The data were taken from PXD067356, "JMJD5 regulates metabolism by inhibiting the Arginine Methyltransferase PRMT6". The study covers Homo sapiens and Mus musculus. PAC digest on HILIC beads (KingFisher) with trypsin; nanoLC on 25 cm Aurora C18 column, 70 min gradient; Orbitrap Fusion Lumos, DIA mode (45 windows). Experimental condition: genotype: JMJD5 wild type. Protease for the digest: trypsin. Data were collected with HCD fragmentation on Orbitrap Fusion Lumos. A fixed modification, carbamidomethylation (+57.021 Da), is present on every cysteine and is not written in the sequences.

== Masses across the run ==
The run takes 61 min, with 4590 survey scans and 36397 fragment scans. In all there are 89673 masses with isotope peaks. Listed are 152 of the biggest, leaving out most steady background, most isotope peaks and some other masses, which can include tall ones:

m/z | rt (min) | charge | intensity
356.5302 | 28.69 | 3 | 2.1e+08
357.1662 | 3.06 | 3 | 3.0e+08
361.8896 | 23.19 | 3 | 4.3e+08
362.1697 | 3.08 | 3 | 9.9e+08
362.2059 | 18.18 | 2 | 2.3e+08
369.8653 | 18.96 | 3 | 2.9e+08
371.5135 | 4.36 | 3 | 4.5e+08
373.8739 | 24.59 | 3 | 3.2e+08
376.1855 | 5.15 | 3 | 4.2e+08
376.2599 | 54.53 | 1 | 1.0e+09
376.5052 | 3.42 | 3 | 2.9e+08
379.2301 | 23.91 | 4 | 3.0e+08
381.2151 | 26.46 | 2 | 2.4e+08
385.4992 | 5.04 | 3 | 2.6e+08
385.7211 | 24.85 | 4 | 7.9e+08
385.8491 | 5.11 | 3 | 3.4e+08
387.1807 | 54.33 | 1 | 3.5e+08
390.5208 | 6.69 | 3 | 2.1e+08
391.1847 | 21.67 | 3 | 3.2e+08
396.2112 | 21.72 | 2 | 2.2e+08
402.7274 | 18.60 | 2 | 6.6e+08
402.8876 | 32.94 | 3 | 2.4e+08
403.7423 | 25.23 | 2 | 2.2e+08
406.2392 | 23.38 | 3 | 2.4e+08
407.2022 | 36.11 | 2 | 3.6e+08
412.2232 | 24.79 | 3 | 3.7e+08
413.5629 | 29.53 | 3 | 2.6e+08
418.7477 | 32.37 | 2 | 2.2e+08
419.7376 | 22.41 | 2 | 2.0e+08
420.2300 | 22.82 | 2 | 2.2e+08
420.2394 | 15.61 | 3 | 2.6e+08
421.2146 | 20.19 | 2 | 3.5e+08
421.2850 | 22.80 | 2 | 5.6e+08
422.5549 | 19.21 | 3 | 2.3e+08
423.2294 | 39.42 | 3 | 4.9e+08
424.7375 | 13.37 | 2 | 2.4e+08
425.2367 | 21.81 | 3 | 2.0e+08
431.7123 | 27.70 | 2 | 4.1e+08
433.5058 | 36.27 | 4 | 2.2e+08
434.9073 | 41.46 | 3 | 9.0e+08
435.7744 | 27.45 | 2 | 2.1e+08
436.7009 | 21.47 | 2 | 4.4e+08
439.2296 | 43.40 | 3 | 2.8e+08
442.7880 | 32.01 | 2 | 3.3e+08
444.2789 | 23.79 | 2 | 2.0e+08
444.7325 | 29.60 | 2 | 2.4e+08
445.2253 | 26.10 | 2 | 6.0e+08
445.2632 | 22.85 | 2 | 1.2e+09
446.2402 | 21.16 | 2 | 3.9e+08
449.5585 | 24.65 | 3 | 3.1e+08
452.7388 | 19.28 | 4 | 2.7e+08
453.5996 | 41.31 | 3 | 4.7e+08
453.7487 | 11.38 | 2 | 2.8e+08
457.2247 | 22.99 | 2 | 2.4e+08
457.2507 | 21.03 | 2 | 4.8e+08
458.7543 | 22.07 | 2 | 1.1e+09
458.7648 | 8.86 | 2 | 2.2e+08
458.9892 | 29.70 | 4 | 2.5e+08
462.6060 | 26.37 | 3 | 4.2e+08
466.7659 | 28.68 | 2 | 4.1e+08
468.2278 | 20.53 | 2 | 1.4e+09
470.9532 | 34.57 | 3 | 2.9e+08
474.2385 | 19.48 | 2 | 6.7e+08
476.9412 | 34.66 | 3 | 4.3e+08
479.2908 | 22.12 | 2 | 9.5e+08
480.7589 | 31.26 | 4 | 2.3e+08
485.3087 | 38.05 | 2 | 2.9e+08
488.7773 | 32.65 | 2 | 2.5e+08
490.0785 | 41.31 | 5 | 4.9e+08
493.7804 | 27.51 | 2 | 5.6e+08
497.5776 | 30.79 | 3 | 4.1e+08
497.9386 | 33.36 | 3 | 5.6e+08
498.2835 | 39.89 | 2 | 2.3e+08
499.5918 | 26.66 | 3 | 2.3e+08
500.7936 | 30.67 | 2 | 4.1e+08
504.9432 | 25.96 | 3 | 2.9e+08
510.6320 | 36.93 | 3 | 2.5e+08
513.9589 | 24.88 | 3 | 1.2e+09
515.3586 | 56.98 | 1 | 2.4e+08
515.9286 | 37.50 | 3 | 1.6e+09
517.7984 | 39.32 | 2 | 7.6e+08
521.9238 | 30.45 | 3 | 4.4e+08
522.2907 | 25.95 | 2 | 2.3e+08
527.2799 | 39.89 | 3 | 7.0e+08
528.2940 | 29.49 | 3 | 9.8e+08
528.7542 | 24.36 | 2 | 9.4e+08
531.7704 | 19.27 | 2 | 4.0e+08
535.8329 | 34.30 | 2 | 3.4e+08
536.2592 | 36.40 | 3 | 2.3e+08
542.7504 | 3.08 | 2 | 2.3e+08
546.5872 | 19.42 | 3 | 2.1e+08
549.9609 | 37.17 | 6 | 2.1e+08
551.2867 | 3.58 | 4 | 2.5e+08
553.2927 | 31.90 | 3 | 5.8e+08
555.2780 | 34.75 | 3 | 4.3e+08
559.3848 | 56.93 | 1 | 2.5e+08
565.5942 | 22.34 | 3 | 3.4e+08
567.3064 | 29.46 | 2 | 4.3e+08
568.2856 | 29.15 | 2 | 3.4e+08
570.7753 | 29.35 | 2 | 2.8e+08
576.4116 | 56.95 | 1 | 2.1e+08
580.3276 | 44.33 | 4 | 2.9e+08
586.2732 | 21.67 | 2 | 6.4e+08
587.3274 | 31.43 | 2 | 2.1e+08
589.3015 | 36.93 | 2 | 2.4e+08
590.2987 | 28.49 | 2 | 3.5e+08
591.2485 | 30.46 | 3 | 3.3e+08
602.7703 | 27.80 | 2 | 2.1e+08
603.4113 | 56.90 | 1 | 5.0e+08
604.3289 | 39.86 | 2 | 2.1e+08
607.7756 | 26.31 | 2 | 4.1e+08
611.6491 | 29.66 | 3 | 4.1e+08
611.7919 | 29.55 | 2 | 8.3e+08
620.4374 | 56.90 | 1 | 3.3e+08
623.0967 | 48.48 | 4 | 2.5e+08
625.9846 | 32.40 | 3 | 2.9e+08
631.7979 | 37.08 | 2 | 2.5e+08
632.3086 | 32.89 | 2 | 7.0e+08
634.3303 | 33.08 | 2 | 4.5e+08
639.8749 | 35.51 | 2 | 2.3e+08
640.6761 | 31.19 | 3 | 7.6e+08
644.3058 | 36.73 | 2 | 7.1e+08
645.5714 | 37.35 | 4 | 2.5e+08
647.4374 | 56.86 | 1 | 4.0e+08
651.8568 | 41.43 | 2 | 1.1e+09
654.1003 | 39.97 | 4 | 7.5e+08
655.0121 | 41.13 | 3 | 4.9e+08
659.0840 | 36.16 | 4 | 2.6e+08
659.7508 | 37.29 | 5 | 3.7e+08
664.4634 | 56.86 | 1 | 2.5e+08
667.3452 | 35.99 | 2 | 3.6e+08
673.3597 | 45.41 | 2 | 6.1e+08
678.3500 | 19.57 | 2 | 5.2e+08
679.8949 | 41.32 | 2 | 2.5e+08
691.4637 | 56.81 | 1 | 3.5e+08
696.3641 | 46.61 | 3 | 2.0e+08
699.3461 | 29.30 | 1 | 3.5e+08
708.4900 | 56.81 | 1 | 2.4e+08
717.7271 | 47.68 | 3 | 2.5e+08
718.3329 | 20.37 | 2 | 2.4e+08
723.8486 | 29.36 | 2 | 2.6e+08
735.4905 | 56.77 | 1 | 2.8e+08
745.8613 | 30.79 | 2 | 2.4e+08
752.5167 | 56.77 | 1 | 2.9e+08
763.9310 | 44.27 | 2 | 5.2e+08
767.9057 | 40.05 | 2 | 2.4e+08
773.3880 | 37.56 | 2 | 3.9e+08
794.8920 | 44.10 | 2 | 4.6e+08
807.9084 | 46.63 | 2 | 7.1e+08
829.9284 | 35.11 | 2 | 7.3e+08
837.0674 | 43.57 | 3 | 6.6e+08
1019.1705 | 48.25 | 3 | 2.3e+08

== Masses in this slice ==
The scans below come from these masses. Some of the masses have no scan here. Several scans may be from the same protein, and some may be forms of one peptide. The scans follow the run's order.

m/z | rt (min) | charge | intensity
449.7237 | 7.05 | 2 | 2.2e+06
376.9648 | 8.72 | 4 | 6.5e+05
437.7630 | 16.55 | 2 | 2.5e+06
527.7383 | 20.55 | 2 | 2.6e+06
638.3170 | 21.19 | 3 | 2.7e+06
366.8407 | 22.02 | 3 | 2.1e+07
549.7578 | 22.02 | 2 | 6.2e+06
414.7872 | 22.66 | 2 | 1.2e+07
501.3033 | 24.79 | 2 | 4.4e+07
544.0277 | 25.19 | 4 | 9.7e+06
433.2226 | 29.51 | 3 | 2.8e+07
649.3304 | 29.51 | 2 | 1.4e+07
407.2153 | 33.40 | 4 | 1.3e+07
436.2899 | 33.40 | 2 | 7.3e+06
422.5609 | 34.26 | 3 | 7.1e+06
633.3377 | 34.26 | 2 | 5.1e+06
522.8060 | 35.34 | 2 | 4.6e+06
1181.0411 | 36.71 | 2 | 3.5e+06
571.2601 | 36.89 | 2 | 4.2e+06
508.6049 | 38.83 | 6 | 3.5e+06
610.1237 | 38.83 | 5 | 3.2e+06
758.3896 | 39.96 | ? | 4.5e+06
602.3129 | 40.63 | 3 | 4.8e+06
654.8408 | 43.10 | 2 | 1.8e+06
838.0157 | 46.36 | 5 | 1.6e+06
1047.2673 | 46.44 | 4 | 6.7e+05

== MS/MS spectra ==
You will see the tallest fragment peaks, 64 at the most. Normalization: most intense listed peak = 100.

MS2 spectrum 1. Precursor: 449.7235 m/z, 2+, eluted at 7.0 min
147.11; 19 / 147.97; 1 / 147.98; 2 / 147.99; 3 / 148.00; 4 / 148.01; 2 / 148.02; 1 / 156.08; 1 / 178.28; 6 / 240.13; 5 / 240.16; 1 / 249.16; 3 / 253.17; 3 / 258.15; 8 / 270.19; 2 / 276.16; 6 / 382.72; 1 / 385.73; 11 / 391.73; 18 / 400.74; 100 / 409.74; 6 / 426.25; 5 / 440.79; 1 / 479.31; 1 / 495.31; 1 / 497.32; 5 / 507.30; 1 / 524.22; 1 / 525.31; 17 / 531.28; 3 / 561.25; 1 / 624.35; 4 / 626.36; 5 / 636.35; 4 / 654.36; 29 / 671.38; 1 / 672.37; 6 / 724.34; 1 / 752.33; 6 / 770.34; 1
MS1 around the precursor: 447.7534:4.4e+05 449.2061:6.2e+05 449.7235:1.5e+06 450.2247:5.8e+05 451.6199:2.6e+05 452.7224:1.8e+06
Fragment assignments:
mz,ion
147.11,y1
253.17,b2-NH3
258.15,y2-H2O
270.19,b2
276.16,y2
400.74,precursor-H3PO4++
426.25,b4-H3PO4
524.22,b4
525.31,b5-H3PO4
531.28,y5-H3PO4
654.36,b6-H3PO4
724.34,a6
752.33,b6
Peptide: IRSS[+79.9663]VEK
Conf.: 50%
Other contenders: IRS[+79.9663]SVEK (prob. 45%)

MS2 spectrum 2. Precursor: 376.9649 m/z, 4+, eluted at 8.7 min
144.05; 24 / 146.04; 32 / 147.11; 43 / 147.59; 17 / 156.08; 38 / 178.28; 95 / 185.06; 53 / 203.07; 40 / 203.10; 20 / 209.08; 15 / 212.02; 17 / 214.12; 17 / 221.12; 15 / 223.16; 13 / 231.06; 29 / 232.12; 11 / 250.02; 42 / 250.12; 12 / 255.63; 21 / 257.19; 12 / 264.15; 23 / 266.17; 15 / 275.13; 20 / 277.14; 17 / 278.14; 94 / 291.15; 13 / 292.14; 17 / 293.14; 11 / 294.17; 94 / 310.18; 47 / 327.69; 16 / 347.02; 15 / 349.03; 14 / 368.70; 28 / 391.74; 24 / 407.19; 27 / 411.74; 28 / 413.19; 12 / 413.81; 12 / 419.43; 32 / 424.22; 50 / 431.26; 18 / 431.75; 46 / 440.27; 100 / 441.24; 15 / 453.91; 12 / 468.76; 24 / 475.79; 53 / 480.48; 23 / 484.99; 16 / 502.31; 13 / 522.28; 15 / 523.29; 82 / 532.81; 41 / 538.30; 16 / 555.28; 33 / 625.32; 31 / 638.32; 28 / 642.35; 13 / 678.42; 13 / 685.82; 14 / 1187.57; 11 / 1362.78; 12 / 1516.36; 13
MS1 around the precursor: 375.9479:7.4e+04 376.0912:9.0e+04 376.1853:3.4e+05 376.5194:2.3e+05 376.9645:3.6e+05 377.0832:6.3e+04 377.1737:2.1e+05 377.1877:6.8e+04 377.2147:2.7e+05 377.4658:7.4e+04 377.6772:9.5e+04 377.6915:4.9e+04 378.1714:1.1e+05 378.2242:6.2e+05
Fragment assignments:
mz,ion
147.11,y1
147.59,b2++
221.12,b3++
266.17,a2
277.14,b2-NH3
278.14,b4++
294.17,b2
391.74,y6++
431.26,y7-H2O++
431.75,y7-NH3++
440.27,y7++
441.24,b3
475.79,y8++
532.81,y9++
555.28,b4
678.42,y5-NH3
Peptide: RHFNAPSHVRRK
Conf.: 99%

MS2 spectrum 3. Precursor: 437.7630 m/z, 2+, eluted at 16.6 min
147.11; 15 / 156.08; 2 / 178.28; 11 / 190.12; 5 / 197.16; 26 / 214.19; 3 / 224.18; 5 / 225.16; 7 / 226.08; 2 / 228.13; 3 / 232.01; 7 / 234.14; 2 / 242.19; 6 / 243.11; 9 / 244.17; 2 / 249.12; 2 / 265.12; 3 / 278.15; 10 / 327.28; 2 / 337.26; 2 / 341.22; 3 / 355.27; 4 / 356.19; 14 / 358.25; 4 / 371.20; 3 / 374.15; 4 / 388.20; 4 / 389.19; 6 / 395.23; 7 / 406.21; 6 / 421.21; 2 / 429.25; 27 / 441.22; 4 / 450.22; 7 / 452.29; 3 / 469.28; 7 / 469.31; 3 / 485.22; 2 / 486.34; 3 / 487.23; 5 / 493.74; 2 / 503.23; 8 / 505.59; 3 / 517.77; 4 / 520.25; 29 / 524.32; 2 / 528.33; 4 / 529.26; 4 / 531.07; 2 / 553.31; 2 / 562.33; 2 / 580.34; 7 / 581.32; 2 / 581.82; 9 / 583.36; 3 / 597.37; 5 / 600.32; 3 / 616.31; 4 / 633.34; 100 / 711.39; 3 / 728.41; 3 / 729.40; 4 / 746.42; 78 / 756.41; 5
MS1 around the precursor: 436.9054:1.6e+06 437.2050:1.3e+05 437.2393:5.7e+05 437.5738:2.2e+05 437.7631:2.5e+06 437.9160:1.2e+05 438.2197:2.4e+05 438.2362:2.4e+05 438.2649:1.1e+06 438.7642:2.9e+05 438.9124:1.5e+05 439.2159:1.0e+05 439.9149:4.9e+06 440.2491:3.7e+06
Fragment assignments:
mz,ion
147.11,y1
214.19,a2
224.18,b2-H2O
225.16,b2-NH3
228.13,int. IN
242.19,b2
243.11,int. NQ
278.15,y2
327.28,a3
337.26,b3-H2O
341.22,int. IIN
355.27,b3
356.19,b6-NH3++
374.15,int. NQM
388.20,y3-H2O
389.19,y3-NH3
406.21,y3
429.25,precursor-NH3++
452.29,b4-NH3
469.28,int. IINQ
469.31,b4
487.23,int. INQM
503.23,y4-NH3
520.25,y4
580.34,b5-NH3
597.37,b5
616.31,y5-NH3
633.34,y5
711.39,b6-NH3
728.41,b6
729.40,y6-NH3
746.42,y6
Peptide: KIINQMK
Conf.: 99%

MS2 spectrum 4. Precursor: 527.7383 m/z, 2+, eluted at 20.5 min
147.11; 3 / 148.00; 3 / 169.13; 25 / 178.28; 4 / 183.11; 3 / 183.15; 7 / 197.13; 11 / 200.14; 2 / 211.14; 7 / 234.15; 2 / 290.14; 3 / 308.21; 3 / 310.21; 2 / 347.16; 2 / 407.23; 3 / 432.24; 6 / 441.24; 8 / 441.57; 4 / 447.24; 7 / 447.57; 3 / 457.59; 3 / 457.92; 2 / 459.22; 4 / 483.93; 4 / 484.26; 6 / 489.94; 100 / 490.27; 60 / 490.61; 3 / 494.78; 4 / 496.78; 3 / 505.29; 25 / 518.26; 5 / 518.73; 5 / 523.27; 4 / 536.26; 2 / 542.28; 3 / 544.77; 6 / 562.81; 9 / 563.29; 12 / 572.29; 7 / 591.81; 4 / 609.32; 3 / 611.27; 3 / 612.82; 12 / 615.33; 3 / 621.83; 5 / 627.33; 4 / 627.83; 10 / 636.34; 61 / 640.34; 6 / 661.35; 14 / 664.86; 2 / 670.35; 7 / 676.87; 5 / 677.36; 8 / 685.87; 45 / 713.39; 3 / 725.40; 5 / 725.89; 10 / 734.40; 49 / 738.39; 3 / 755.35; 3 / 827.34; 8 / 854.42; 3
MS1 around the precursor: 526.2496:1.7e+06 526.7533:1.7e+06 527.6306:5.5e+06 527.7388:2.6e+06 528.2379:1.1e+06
Fragment assignments:
mz,ion
147.11,y1
200.14,a2
234.15,y2
518.73,precursor-H2O++
611.27,y5
827.34,y7
Peptide: QVSEDDFSK
Conf.: 90%

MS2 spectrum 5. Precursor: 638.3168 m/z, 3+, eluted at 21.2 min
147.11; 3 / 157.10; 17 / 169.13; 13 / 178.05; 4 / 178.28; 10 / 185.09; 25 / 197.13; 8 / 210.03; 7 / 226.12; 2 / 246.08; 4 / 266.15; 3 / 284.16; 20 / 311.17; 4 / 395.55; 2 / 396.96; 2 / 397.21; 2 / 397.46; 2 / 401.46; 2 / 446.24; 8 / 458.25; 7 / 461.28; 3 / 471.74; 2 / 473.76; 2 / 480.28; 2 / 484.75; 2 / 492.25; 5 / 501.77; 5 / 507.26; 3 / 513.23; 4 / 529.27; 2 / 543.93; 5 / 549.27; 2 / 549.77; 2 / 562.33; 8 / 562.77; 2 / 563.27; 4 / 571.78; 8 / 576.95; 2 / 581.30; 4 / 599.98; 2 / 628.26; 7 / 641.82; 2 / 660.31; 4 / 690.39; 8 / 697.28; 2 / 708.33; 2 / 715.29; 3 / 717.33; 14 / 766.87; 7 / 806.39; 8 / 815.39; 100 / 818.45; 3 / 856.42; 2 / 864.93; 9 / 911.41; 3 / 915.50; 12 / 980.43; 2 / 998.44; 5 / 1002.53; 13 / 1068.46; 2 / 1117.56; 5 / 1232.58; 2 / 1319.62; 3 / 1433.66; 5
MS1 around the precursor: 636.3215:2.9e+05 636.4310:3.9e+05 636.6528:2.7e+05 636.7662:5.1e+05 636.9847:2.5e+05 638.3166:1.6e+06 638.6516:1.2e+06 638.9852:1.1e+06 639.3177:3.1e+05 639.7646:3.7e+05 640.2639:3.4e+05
Fragment assignments:
mz,ion
147.11,y1
157.10,a2
169.13,int. PV-CO
185.09,b2
197.13,int. PV
226.12,int. PQ
266.15,b3-H2O
284.16,b3
311.17,int. PVN
458.25,y8++
461.28,y4
480.28,b5
501.77,y9++
513.23,int. PVNSD
543.93,y15+++
562.33,y5
576.95,y16+++
628.26,int. PVNSDD
660.31,y12++
690.39,y6
708.33,y13-H2O++
717.33,y13++
766.87,y14++
806.39,y15-H2O++
815.39,y15++
818.45,y7
856.42,y16-NH3++
864.93,y16++
911.41,b9
915.50,y8
980.43,b10-H2O
998.44,b10
1002.53,y9
1117.56,y10
1232.58,y11
1319.62,y12
1433.66,y13
Peptide: SPVPVNSDDSPQQTSRAK
Conf.: 99%

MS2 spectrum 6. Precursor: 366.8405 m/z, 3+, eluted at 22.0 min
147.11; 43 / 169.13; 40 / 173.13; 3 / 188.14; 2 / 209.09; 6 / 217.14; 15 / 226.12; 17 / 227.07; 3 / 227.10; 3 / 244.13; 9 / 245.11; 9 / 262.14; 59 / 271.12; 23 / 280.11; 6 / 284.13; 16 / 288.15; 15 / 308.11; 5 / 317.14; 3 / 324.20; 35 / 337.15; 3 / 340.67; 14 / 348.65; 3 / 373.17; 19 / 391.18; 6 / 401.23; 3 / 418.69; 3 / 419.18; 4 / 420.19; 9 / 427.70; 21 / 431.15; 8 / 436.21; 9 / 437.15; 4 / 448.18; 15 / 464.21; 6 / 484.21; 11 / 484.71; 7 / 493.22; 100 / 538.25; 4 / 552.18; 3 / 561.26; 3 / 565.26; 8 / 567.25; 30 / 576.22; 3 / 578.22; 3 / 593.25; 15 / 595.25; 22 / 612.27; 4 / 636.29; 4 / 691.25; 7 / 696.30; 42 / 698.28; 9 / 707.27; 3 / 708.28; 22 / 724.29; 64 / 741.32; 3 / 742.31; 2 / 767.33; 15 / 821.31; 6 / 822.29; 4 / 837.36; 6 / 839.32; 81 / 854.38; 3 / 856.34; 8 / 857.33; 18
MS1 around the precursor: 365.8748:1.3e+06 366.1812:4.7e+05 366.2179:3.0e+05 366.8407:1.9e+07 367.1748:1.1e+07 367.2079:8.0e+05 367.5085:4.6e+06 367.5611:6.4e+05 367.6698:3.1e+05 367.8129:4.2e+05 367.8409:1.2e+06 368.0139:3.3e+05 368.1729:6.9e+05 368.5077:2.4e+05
Fragment assignments:
mz,ion
147.11,y1
217.14,a2
244.13,y2-H2O
245.11,y2-NH3
262.14,y2
373.17,y3-H2O
391.18,y3
401.23,b3
418.69,y6-H2O++
427.70,y6++
437.15,int. CFE
448.18,int. MRC
464.21,int. RCF
484.21,y7-H2O++
484.71,y7-NH3++
493.22,y7++
538.25,y4
552.18,int. CFED
561.26,b4
593.25,int. RCFE
595.25,int. MRCF
698.28,y5
854.38,y6
Peptide: LMRCFEDK
Conf.: 99%

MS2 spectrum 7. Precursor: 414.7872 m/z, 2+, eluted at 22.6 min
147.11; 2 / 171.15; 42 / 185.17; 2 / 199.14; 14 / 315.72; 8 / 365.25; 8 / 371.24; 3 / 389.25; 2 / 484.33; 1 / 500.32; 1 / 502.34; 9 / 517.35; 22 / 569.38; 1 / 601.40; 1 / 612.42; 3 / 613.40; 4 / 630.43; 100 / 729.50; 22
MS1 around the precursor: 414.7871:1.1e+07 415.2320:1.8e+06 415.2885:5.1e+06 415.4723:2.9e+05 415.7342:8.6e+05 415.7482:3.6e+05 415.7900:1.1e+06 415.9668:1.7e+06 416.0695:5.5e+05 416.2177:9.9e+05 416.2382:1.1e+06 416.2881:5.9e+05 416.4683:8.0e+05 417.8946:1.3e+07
Fragment assignments:
mz,ion
147.11,y1
171.15,a2
199.14,b2
315.72,y5++
365.25,y6++
371.24,int. ITR
484.33,int. ITRL
500.32,y4-NH3
517.35,y4
569.38,b5
612.42,y5-H2O
613.40,y5-NH3
630.43,y5
729.50,y6
Peptide: VVITRLK
Conf.: 99%

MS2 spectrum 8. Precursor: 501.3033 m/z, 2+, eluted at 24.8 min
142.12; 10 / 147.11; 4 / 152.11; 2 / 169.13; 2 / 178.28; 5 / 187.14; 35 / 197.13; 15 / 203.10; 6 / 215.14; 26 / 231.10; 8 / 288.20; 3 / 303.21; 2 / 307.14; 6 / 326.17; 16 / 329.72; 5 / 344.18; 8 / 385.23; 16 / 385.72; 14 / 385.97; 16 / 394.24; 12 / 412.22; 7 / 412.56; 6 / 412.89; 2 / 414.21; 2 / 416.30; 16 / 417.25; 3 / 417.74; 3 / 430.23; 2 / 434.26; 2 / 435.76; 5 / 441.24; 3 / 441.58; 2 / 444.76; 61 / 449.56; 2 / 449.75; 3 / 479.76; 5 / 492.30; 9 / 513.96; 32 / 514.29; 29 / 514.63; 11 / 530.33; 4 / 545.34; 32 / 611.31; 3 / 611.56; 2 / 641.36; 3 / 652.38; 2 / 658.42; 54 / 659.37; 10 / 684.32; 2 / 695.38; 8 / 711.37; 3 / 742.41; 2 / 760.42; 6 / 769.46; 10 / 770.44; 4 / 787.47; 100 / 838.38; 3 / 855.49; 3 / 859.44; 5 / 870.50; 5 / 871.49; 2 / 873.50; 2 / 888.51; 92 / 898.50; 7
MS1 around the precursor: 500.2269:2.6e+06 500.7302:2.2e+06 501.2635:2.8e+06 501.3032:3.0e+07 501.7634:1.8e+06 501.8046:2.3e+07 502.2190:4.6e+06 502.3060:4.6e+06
Fragment assignments:
mz,ion
147.11,y1
187.14,a2
197.13,b2-H2O
203.10,int. TE-CO
215.14,b2
231.10,int. TE
303.21,y2
326.17,b3-H2O
329.72,y5++
344.18,b3
385.23,y6-H2O++
385.72,y6-NH3++
394.24,y6++
416.30,y3
435.76,y7-H2O++
444.76,y7++
492.30,precursor-H2O++
545.34,y4
658.42,y5
769.46,y6-H2O
770.44,y6-NH3
787.47,y6
855.49,b7
870.50,y7-H2O
871.49,y7-NH3
888.51,y7
Peptide: ITEIELRK
Conf.: 99%

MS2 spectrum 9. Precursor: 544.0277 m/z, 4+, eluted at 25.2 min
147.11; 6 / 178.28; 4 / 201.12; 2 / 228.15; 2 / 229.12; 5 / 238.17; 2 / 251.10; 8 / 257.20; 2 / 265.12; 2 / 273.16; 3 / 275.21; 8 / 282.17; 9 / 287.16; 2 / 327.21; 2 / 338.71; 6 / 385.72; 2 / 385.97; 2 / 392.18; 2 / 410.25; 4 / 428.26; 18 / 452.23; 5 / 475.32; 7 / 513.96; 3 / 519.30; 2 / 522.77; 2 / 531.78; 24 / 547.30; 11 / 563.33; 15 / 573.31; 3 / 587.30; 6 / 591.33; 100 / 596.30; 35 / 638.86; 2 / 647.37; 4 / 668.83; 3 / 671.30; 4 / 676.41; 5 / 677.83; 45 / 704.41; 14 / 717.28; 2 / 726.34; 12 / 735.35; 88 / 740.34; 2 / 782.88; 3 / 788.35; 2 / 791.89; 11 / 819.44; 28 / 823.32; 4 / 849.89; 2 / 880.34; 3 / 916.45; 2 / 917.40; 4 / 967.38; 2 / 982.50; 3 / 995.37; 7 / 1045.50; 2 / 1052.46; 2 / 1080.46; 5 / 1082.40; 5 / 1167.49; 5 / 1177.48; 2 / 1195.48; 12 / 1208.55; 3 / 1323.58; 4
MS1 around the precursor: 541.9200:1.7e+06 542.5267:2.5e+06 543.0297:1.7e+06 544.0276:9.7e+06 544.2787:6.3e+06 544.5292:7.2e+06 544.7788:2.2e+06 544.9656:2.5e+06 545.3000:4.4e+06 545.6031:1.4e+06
Fragment assignments:
mz,ion
147.11,y1
201.12,int. VT
228.15,b2
229.12,int. ID
238.17,y4++
257.20,y2-H2O
265.12,int. TY
275.21,y2
287.16,b5-H2O++
327.21,b3
392.18,int. YID
410.25,b4-H2O
428.26,b4
452.23,y12+++
475.32,y4
522.77,y10-H2O++
531.78,y10++
563.33,a5
573.31,b5-H2O
587.30,y11-H2O++
591.33,b5
596.30,y11++
647.37,y6
668.83,y12-H2O++
676.41,a6
677.83,y12++
704.41,b6
726.34,y13-H2O++
735.35,y13++
782.88,y14-H2O++
791.89,y14++
819.44,b7
849.89,b15++
982.50,b8
Peptide: ARVTYIDYEGRSDGDSIKK
Conf.: 99%

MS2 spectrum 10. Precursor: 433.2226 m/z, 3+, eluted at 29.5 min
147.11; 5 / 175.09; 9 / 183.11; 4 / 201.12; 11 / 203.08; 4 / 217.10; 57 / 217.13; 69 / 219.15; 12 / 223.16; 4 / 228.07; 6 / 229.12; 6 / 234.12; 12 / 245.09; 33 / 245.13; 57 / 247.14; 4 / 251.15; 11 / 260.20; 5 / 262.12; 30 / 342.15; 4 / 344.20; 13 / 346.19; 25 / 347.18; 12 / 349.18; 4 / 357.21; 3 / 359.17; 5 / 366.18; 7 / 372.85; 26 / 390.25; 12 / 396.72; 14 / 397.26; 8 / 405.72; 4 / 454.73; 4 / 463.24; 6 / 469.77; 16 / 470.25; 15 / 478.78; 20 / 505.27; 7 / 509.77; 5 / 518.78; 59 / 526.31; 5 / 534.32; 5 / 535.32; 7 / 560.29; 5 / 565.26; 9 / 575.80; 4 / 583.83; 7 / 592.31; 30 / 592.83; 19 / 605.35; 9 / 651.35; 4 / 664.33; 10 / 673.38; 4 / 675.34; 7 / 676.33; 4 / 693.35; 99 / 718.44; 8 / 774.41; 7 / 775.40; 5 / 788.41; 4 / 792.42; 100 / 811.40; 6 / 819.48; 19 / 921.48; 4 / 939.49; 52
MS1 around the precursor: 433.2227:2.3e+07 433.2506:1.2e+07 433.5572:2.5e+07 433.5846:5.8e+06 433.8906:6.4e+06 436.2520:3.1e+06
Fragment assignments:
mz,ion
147.11,y1
183.11,int. VT-H2O
201.12,int. VT
217.13,int. PF-CO
219.15,int. FV-CO
234.12,a2
245.09,b2-NH3
245.13,int. PF
247.14,int. FV
262.12,b2
342.15,b3-NH3
344.20,int. PFV
346.19,y9+++
347.18,y6++
359.17,b3
390.25,y3
396.72,y7++
470.25,y8++
505.27,y4
509.77,y9-H2O++
518.78,y9++
575.80,y10++
592.31,y5
675.34,y6-H2O
676.33,y6-NH3
693.35,y6
774.41,y7-H2O
775.40,y7-NH3
792.42,y7
921.48,y8-H2O
939.49,y8
Peptide: FNPFVTSDRSK
Conf.: 99%
Further peaks fit a co-eluting peptide: LDIHTLAHHLK [z=3] - b2 229.12, y2 260.20, y3 397.26, y4 534.32, y5 605.35, y6 718.44, y7 819.48

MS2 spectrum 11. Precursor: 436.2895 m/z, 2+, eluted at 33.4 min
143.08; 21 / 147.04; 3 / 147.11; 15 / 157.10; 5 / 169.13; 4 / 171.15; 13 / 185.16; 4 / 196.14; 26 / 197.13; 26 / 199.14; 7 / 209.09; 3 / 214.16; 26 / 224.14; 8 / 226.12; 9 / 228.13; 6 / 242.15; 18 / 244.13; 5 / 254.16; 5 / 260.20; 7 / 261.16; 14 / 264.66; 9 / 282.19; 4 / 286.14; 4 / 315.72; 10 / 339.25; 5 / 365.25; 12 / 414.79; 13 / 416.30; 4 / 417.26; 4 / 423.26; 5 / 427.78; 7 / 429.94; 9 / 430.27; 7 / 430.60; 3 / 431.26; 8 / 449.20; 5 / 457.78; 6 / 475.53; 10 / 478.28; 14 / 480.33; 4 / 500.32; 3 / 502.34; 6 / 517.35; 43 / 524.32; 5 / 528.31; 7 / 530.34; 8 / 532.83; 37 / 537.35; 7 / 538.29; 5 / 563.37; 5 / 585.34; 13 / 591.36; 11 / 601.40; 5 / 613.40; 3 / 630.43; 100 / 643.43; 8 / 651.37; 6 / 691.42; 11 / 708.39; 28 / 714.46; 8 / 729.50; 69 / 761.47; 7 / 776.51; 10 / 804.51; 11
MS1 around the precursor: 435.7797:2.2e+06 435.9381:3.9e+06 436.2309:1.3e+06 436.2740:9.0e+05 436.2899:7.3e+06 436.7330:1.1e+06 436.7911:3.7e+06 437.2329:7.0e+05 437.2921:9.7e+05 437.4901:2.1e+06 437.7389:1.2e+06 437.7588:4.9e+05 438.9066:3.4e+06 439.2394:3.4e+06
Relative to scan 7, the neutral mass is about 43.00 Da heavier. Shared peaks include scan 7's y1, y4, y5, y5++, y6 and y6++. Shifted by that mass: scan 7's b2 to 242.15.
Fragment assignments:
mz,ion
143.08,b1
147.11,y1
214.16,a2
224.14,b2-H2O
242.15,b2
260.20,y2
315.72,y5++
365.25,y6++
416.30,y3
427.78,precursor-NH3++
500.32,y4-NH3
517.35,y4
613.40,y5-NH3
630.43,y5
729.50,y6
Peptide: [+43.0058]-VVITRLK
Conf.: 85%
Other contenders: something unlisted (prob. 15%)

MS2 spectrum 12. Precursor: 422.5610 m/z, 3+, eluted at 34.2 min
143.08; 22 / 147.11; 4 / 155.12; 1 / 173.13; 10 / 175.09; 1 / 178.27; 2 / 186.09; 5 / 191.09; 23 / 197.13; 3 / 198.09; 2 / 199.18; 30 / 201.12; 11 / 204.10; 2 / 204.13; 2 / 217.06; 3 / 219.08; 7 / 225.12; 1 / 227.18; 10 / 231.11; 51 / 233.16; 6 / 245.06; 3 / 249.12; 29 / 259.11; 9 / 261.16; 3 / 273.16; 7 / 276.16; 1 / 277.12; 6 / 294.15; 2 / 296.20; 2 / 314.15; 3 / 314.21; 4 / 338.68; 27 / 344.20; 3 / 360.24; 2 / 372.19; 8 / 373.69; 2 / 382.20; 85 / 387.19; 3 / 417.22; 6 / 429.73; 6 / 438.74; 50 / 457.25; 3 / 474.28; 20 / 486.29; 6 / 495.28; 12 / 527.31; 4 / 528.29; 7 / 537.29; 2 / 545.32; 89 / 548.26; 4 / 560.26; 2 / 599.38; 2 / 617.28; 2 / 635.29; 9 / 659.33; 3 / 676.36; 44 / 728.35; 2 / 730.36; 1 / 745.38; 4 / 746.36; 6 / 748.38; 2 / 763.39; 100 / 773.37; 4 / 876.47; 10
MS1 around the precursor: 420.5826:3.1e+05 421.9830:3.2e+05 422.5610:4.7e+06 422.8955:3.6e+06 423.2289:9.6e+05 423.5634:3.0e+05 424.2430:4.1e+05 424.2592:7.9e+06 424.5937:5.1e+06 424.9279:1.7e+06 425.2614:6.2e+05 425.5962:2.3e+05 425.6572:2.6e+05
Fragment assignments:
mz,ion
147.11,y1
173.13,int. LS-CO
191.09,int. SM-CO
199.18,int. LL-CO
201.12,int. LS
204.13,y2
219.08,int. SM
227.18,int. LL
233.16,int. FL-CO
249.12,a2
259.11,b2-H2O
261.16,int. FL
273.16,y5++
277.12,b2
296.20,int. LLS-H2O
314.21,int. LLS
338.68,y6++
360.24,y3
372.19,b3-H2O
373.69,y7-NH3++
382.20,y7++
429.73,y8-H2O++
438.74,y8++
457.25,y4-NH3
474.28,y4
495.28,y9++
528.29,y5-NH3
545.32,y5
659.33,y6-NH3
676.36,y6
745.38,y7-H2O
746.36,y7-NH3
763.39,y7
876.47,y8
Peptide: EFLLSMANRGK
Conf.: 99%

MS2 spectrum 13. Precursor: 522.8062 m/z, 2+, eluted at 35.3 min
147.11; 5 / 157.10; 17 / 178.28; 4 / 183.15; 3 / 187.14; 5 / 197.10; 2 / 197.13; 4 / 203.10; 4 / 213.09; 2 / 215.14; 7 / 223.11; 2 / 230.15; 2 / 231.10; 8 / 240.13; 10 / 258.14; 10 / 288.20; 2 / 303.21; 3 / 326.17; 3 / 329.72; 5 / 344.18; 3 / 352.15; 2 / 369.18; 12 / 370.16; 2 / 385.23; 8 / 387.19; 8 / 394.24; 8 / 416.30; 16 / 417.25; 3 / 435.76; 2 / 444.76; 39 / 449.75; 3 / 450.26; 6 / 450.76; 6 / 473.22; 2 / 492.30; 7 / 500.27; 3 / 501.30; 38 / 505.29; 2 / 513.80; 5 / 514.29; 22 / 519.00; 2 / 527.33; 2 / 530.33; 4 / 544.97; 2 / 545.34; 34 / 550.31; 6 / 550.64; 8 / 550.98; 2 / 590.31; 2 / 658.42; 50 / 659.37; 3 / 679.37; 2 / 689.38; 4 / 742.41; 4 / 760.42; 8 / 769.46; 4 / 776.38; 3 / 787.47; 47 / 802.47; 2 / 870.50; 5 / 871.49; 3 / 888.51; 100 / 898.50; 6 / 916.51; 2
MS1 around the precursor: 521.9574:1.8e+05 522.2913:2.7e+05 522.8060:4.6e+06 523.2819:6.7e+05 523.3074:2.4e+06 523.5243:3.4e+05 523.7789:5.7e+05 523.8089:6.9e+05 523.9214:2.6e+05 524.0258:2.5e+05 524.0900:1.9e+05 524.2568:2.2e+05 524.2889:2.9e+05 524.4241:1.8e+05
Against scan 8, the neutral mass is about 43.01 Da heavier. Shared peaks include scan 8's y3, y4, y5, y5++, y6, y6++, y7 and y7++. Moved by the same mass: scan 8's b2 to 258.14, b3 to 387.19, b7 to 898.50.
Fragment assignments:
mz,ion
147.11,y1
157.10,b1
203.10,int. TE-CO
213.09,int. TE-H2O
230.15,a2
231.10,int. TE
240.13,b2-H2O
258.14,b2
303.21,y2
326.17,int. TEI-H2O
329.72,y5++
344.18,int. TEI
369.18,b3-H2O
385.23,y6-H2O++
387.19,b3
394.24,y6++
416.30,y3
435.76,y7-H2O++
444.76,y7++
449.75,b7++
473.22,int. TEIE
500.27,b4
513.80,precursor-H2O++
514.29,precursor-NH3++
527.33,y4-H2O
545.34,y4
658.42,y5
769.46,y6-H2O
787.47,y6
870.50,y7-H2O
871.49,y7-NH3
888.51,y7
898.50,b7
Peptide: [+43.0058]-ITEIELRK
Conf.: 80%
Other contenders: something unlisted (prob. 20%)

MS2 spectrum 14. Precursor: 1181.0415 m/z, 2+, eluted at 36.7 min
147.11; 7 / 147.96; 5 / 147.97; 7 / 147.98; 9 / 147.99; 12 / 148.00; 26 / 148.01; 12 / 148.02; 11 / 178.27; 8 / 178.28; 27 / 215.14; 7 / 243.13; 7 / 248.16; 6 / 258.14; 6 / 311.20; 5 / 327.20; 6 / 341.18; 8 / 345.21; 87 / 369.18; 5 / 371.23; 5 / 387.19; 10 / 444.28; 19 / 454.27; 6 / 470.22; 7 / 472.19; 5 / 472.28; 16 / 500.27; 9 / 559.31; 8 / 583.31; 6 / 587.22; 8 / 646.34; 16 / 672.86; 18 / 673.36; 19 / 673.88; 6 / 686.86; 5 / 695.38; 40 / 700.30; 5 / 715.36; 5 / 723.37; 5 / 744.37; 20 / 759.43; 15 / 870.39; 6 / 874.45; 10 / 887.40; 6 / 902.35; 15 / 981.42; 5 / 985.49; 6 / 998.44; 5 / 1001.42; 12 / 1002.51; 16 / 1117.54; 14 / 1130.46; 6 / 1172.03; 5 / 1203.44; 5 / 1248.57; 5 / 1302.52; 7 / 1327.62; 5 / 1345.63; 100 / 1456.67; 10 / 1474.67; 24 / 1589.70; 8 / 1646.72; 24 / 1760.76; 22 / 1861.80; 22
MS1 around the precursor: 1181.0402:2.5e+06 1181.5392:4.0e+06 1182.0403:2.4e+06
Fragment assignments:
mz,ion
147.11,y1
215.14,a2
243.13,b2
248.16,y2
258.14,int. SGL
327.20,y3-H2O
345.21,y3
369.18,b4-H2O
387.19,b4
444.28,y4
472.19,int. PMDQ
472.28,a5
500.27,b5
559.31,y5
583.31,b6-H2O
587.22,int. PMDQD
646.34,y6
700.30,int. PMDQDL
715.36,b7
759.43,y7
870.39,b9-NH3
874.45,y8
887.40,b9
985.49,y9-NH3
998.44,b10-H2O
1002.51,y9
1117.54,y10
1172.03,precursor-H2O++
1248.57,y11
1327.62,y12-H2O
1345.63,y12
1456.67,y13-H2O
1474.67,y13
1589.70,y14
1646.72,y15
1760.76,y16
1861.80,y17
Peptide: LESGLTNGDEPMDQDLSDVPTK
Conf.: 99%

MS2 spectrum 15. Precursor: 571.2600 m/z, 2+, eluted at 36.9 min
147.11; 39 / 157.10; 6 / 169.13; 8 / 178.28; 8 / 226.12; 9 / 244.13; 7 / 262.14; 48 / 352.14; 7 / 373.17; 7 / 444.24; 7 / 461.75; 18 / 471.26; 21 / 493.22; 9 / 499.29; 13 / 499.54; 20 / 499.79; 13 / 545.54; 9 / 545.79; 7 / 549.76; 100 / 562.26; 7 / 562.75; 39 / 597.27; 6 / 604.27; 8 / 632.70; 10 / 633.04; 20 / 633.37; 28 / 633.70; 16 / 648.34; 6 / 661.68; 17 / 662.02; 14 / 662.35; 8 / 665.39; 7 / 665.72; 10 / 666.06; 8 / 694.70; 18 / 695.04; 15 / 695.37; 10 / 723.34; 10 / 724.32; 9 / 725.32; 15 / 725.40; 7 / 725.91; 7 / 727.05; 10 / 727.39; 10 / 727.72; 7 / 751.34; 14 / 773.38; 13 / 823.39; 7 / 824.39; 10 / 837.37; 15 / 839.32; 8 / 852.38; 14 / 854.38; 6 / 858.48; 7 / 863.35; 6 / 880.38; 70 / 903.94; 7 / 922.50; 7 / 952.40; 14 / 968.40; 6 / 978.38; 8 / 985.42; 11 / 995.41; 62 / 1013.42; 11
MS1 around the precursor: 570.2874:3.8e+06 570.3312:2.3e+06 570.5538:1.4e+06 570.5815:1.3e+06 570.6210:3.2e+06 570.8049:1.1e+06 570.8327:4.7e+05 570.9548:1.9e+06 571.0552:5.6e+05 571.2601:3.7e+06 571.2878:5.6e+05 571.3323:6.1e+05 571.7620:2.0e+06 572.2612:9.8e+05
Compared with scan 6, the neutral mass is about 43.01 Da heavier. Recurring here: scan 6's y1, y2, y6 and y7++. Moved by the same mass: scan 6's b3 to 444.24, b4 to 604.27.
Fragment assignments:
mz,ion
147.11,y1
157.10,b1
244.13,y2-H2O
262.14,y2
373.17,y3-H2O
444.24,b3
493.22,y7++
562.26,precursor-H2O++
562.75,precursor-NH3++
604.27,b4
723.34,a5
751.34,b5
852.38,a6
854.38,y6
863.35,b6-NH3
880.38,b6
968.40,y7-NH3
978.38,b7-NH3
985.42,y7
995.41,b7
Peptide: [+43.0058]-LMRCFEDK
Conf.: 90%

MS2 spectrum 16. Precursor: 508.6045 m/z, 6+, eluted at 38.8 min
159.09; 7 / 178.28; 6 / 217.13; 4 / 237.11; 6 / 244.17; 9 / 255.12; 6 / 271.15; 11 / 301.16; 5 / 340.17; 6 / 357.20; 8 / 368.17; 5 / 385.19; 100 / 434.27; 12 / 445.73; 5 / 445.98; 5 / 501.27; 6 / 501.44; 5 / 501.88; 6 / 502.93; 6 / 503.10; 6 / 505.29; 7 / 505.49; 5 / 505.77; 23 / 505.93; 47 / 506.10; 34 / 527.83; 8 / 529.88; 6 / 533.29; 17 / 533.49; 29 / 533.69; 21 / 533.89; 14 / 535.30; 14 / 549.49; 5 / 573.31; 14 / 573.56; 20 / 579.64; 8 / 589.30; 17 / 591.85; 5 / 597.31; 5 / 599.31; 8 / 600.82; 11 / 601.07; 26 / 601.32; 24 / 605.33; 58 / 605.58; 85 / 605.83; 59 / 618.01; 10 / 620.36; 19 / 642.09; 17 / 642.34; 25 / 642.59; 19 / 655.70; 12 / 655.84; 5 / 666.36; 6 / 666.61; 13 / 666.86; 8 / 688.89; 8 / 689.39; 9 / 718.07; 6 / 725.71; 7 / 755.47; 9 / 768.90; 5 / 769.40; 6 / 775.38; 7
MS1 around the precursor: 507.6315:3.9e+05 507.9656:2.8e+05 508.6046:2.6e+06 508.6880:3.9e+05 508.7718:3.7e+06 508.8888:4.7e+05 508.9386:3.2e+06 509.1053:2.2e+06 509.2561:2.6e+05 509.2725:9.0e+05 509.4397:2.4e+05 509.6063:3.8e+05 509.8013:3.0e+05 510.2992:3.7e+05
Fragment assignments:
mz,ion
244.17,y2
271.15,b2
368.17,b3-NH3
385.19,b3
434.27,y8++
505.77,precursor-NH3^6
505.93,precursor-NH3^6 isotope
506.10,precursor-NH3^6 2nd isotope
535.30,y10++
579.64,y16+++
591.85,y11++
599.31,b9++
620.36,y12++
655.84,b10++
688.89,y13++
689.39,y13++ isotope
768.90,y14++
769.40,y14++ isotope
Peptide: RNNPFQFRHLSLCHGLSDLARVPSPK
Conf.: 90%

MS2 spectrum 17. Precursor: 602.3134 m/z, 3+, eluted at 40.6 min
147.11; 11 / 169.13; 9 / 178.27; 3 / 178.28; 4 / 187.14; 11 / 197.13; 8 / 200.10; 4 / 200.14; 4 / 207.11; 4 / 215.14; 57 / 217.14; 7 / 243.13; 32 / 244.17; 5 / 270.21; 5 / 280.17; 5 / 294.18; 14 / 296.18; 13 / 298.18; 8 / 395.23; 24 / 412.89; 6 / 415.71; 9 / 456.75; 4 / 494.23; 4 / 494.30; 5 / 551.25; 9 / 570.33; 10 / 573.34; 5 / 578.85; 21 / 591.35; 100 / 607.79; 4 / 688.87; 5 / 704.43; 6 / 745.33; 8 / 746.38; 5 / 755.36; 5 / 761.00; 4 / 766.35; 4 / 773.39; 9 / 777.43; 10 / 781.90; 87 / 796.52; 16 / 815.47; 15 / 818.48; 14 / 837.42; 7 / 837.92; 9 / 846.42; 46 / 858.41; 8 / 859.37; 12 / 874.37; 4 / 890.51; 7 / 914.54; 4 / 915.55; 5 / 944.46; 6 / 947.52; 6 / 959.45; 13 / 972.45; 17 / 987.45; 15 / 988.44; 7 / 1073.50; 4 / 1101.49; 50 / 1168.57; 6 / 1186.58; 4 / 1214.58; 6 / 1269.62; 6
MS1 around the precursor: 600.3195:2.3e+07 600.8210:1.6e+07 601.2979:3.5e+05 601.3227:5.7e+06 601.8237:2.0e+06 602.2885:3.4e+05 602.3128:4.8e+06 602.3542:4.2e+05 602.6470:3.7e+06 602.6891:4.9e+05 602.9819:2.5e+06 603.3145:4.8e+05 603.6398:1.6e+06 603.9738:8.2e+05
Fragment assignments:
mz,ion
147.11,y1
169.13,int. PV-CO
197.13,int. PV
215.14,a2
243.13,b2
280.17,int. PVT-H2O
294.18,y2
296.18,y5++
298.18,int. PVT
395.23,y3
494.23,b8++
494.30,y4
551.25,b9++
573.34,y5-H2O
591.35,y5
607.79,b10++
688.87,y11++
704.43,y6
746.38,y12++
773.39,y13-NH3++
781.90,y13++
818.48,y7
837.42,y14-H2O++
837.92,y14-NH3++
846.42,y14++
858.41,b7
947.52,y8
987.45,b8
1073.50,a9
1101.49,b9
1186.58,a10
1214.58,b10
Peptide: LEADRSWENIPVTFK
Conf.: 99%

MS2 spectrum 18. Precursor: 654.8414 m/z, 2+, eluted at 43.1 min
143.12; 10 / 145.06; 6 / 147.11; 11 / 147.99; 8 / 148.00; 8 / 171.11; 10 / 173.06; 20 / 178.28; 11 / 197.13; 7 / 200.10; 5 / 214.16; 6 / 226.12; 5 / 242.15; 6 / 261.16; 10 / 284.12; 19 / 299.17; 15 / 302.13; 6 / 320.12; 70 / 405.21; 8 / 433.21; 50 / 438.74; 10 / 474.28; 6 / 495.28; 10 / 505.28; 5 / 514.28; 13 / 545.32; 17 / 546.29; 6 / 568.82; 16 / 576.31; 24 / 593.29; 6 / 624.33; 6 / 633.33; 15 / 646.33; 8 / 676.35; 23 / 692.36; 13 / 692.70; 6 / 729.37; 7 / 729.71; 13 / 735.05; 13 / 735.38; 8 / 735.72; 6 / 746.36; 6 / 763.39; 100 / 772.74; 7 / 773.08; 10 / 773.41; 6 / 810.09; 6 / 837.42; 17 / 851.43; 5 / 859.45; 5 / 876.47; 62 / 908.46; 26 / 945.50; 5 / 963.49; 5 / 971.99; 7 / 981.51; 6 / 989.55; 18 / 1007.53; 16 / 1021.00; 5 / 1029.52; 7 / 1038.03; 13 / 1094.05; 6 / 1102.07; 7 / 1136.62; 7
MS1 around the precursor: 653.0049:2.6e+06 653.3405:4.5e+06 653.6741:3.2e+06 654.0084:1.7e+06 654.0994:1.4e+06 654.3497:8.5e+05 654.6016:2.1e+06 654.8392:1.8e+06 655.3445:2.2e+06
Compared with scan 12, the neutral mass is about 43.01 Da heavier. The peaks in common include scan 12's y1, y4, y5, y6, y7, y8, y8++ and y9++. Moved by the same mass: that scan's b2 to 320.12.
Fragment assignments:
mz,ion
145.06,a1
147.11,y1
173.06,b1
320.12,b2
405.21,a3
433.21,b3
438.74,y8++
474.28,y4
495.28,y9++
545.32,y5
546.29,b4
568.82,y10++
646.33,precursor-NH3++
676.35,y6
746.36,b6-H2O
763.39,y7
859.45,y8-NH3
876.47,y8
989.55,y9
1136.62,y10
Peptide: [+43.0058]-EFLLSMANRGK
Conf.: 90%

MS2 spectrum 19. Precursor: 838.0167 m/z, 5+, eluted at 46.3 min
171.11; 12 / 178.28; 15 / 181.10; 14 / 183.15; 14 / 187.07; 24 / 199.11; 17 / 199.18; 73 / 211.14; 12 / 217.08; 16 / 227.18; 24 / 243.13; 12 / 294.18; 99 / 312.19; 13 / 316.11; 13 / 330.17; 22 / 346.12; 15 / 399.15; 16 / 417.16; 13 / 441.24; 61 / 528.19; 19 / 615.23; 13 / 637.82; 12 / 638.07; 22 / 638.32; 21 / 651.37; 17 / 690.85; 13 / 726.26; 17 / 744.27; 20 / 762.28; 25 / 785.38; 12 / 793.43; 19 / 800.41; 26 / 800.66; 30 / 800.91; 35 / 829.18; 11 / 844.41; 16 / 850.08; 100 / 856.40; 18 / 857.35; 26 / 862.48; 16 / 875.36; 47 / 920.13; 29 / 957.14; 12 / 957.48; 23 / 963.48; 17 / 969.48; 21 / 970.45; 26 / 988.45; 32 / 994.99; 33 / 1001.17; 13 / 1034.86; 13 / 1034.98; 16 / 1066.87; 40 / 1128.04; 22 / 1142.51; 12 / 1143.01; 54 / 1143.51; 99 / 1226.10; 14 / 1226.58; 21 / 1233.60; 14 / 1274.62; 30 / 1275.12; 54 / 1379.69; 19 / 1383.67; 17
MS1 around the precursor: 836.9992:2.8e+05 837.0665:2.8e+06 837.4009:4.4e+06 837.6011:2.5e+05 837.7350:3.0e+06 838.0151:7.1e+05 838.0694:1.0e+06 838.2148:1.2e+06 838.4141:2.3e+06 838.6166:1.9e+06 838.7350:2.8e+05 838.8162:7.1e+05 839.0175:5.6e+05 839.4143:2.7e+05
Fragment assignments:
mz,ion
294.18,y2
312.19,int. IPT
316.11,int. GEE
330.17,int. SEI
346.12,int. EES
399.15,b4-H2O
417.16,b4
441.24,int. PTLE
528.19,b5-H2O
615.23,b6-H2O
651.37,int. PTLEPL
744.27,b7-H2O
762.28,b7
785.38,y13++
850.08,y22+++
857.35,b8-H2O
862.48,y7
875.36,b8
920.13,y24+++
988.45,b9
994.99,y17++
1066.87,y28+++
1226.10,y21++
1274.62,y22++
1275.12,y22++ isotope
1379.69,y24++
1383.67,y11
Peptide: ETGEESEIIPTLEPLPPHEVPGHQSVFMNEPRLSDFK
Conf.: 90%

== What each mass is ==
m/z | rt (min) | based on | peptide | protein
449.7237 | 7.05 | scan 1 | IRSS[+79.9663]VEK (site uncertain) | PPIG
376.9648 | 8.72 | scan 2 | RHFNAPSHVRRK | RPL26L1
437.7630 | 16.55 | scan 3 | KIINQMK | CPSF2
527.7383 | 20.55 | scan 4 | QVSEDDFSK | LAS2
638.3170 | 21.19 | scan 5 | SPVPVNSDDSPQQTSRAK | LAS2
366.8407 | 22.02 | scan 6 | LMRCFEDK | CPSF2
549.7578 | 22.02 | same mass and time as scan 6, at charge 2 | LMRCFEDK | CPSF2
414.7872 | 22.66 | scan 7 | VVITRLK | RPL26L1 (or a close relative)
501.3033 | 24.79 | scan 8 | ITEIELRK | CPSF2
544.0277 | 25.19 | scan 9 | ARVTYIDYEGRSDGDSIKK | CPSF2
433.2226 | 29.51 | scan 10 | FNPFVTSDRSK | RPL26L1 (or a close relative)
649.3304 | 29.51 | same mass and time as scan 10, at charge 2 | FNPFVTSDRSK | RPL26L1 (or a close relative)
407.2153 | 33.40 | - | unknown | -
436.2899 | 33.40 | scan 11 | [+43.0058]-VVITRLK | RPL26L1 (or a close relative)
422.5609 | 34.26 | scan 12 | EFLLSMANRGK | PPIG
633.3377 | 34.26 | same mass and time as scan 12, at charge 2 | EFLLSMANRGK | PPIG
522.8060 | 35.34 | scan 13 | [+43.0058]-ITEIELRK (uncertain) | CPSF2, if the peptide is right
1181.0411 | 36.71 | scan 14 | LESGLTNGDEPMDQDLSDVPTK | CPSF2
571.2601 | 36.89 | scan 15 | [+43.0058]-LMRCFEDK | CPSF2
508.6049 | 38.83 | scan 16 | RNNPFQFRHLSLCHGLSDLARVPSPK | CPSF2
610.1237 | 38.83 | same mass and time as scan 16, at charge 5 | RNNPFQFRHLSLCHGLSDLARVPSPK | CPSF2
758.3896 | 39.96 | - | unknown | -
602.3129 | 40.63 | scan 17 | LEADRSWENIPVTFK | LAS2
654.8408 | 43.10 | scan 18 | [+43.0058]-EFLLSMANRGK | PPIG
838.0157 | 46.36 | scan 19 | ETGEESEIIPTLEPLPPHEVPGHQSVFMNEPRLSDFK | CPSF2
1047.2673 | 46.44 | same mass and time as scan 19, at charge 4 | ETGEESEIIPTLEPLPPHEVPGHQSVFMNEPRLSDFK | CPSF2

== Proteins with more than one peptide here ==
- Scans 1, 12 and 18: 2 peptides of Peptidyl-prolyl cis-trans isomerase G (PPIG, Q13427). These scans cover residues 107-117 and 714-720 of its 754 residues.
- Scans 2, 7, 10 and 11: 3 peptides of Ribosomal protein uL24-like (RPL26L1, Q9UNX3). These scans cover residues 3-13, 17-28 and 104-110 of its 145 residues. 2 of the peptides could also come from a close relative.
- Scans 3, 6, 8, 9, 14, 15, 16 and 19: 7 peptides of Cleavage and polyadenylation specificity factor subunit 2 (CPSF2, Q9P2I0). These scans cover residues 291-324, 376-383, 500-521, 533-557 and 689-725 of its 782 residues. Scan 13 may belong here too.
- Scans 4, 5 and 17: 3 peptides of Lung adenoma susceptibility protein 2 (LAS2, Q8IYD9). These scans cover residues 234-266 and 325-333 of its 372 residues.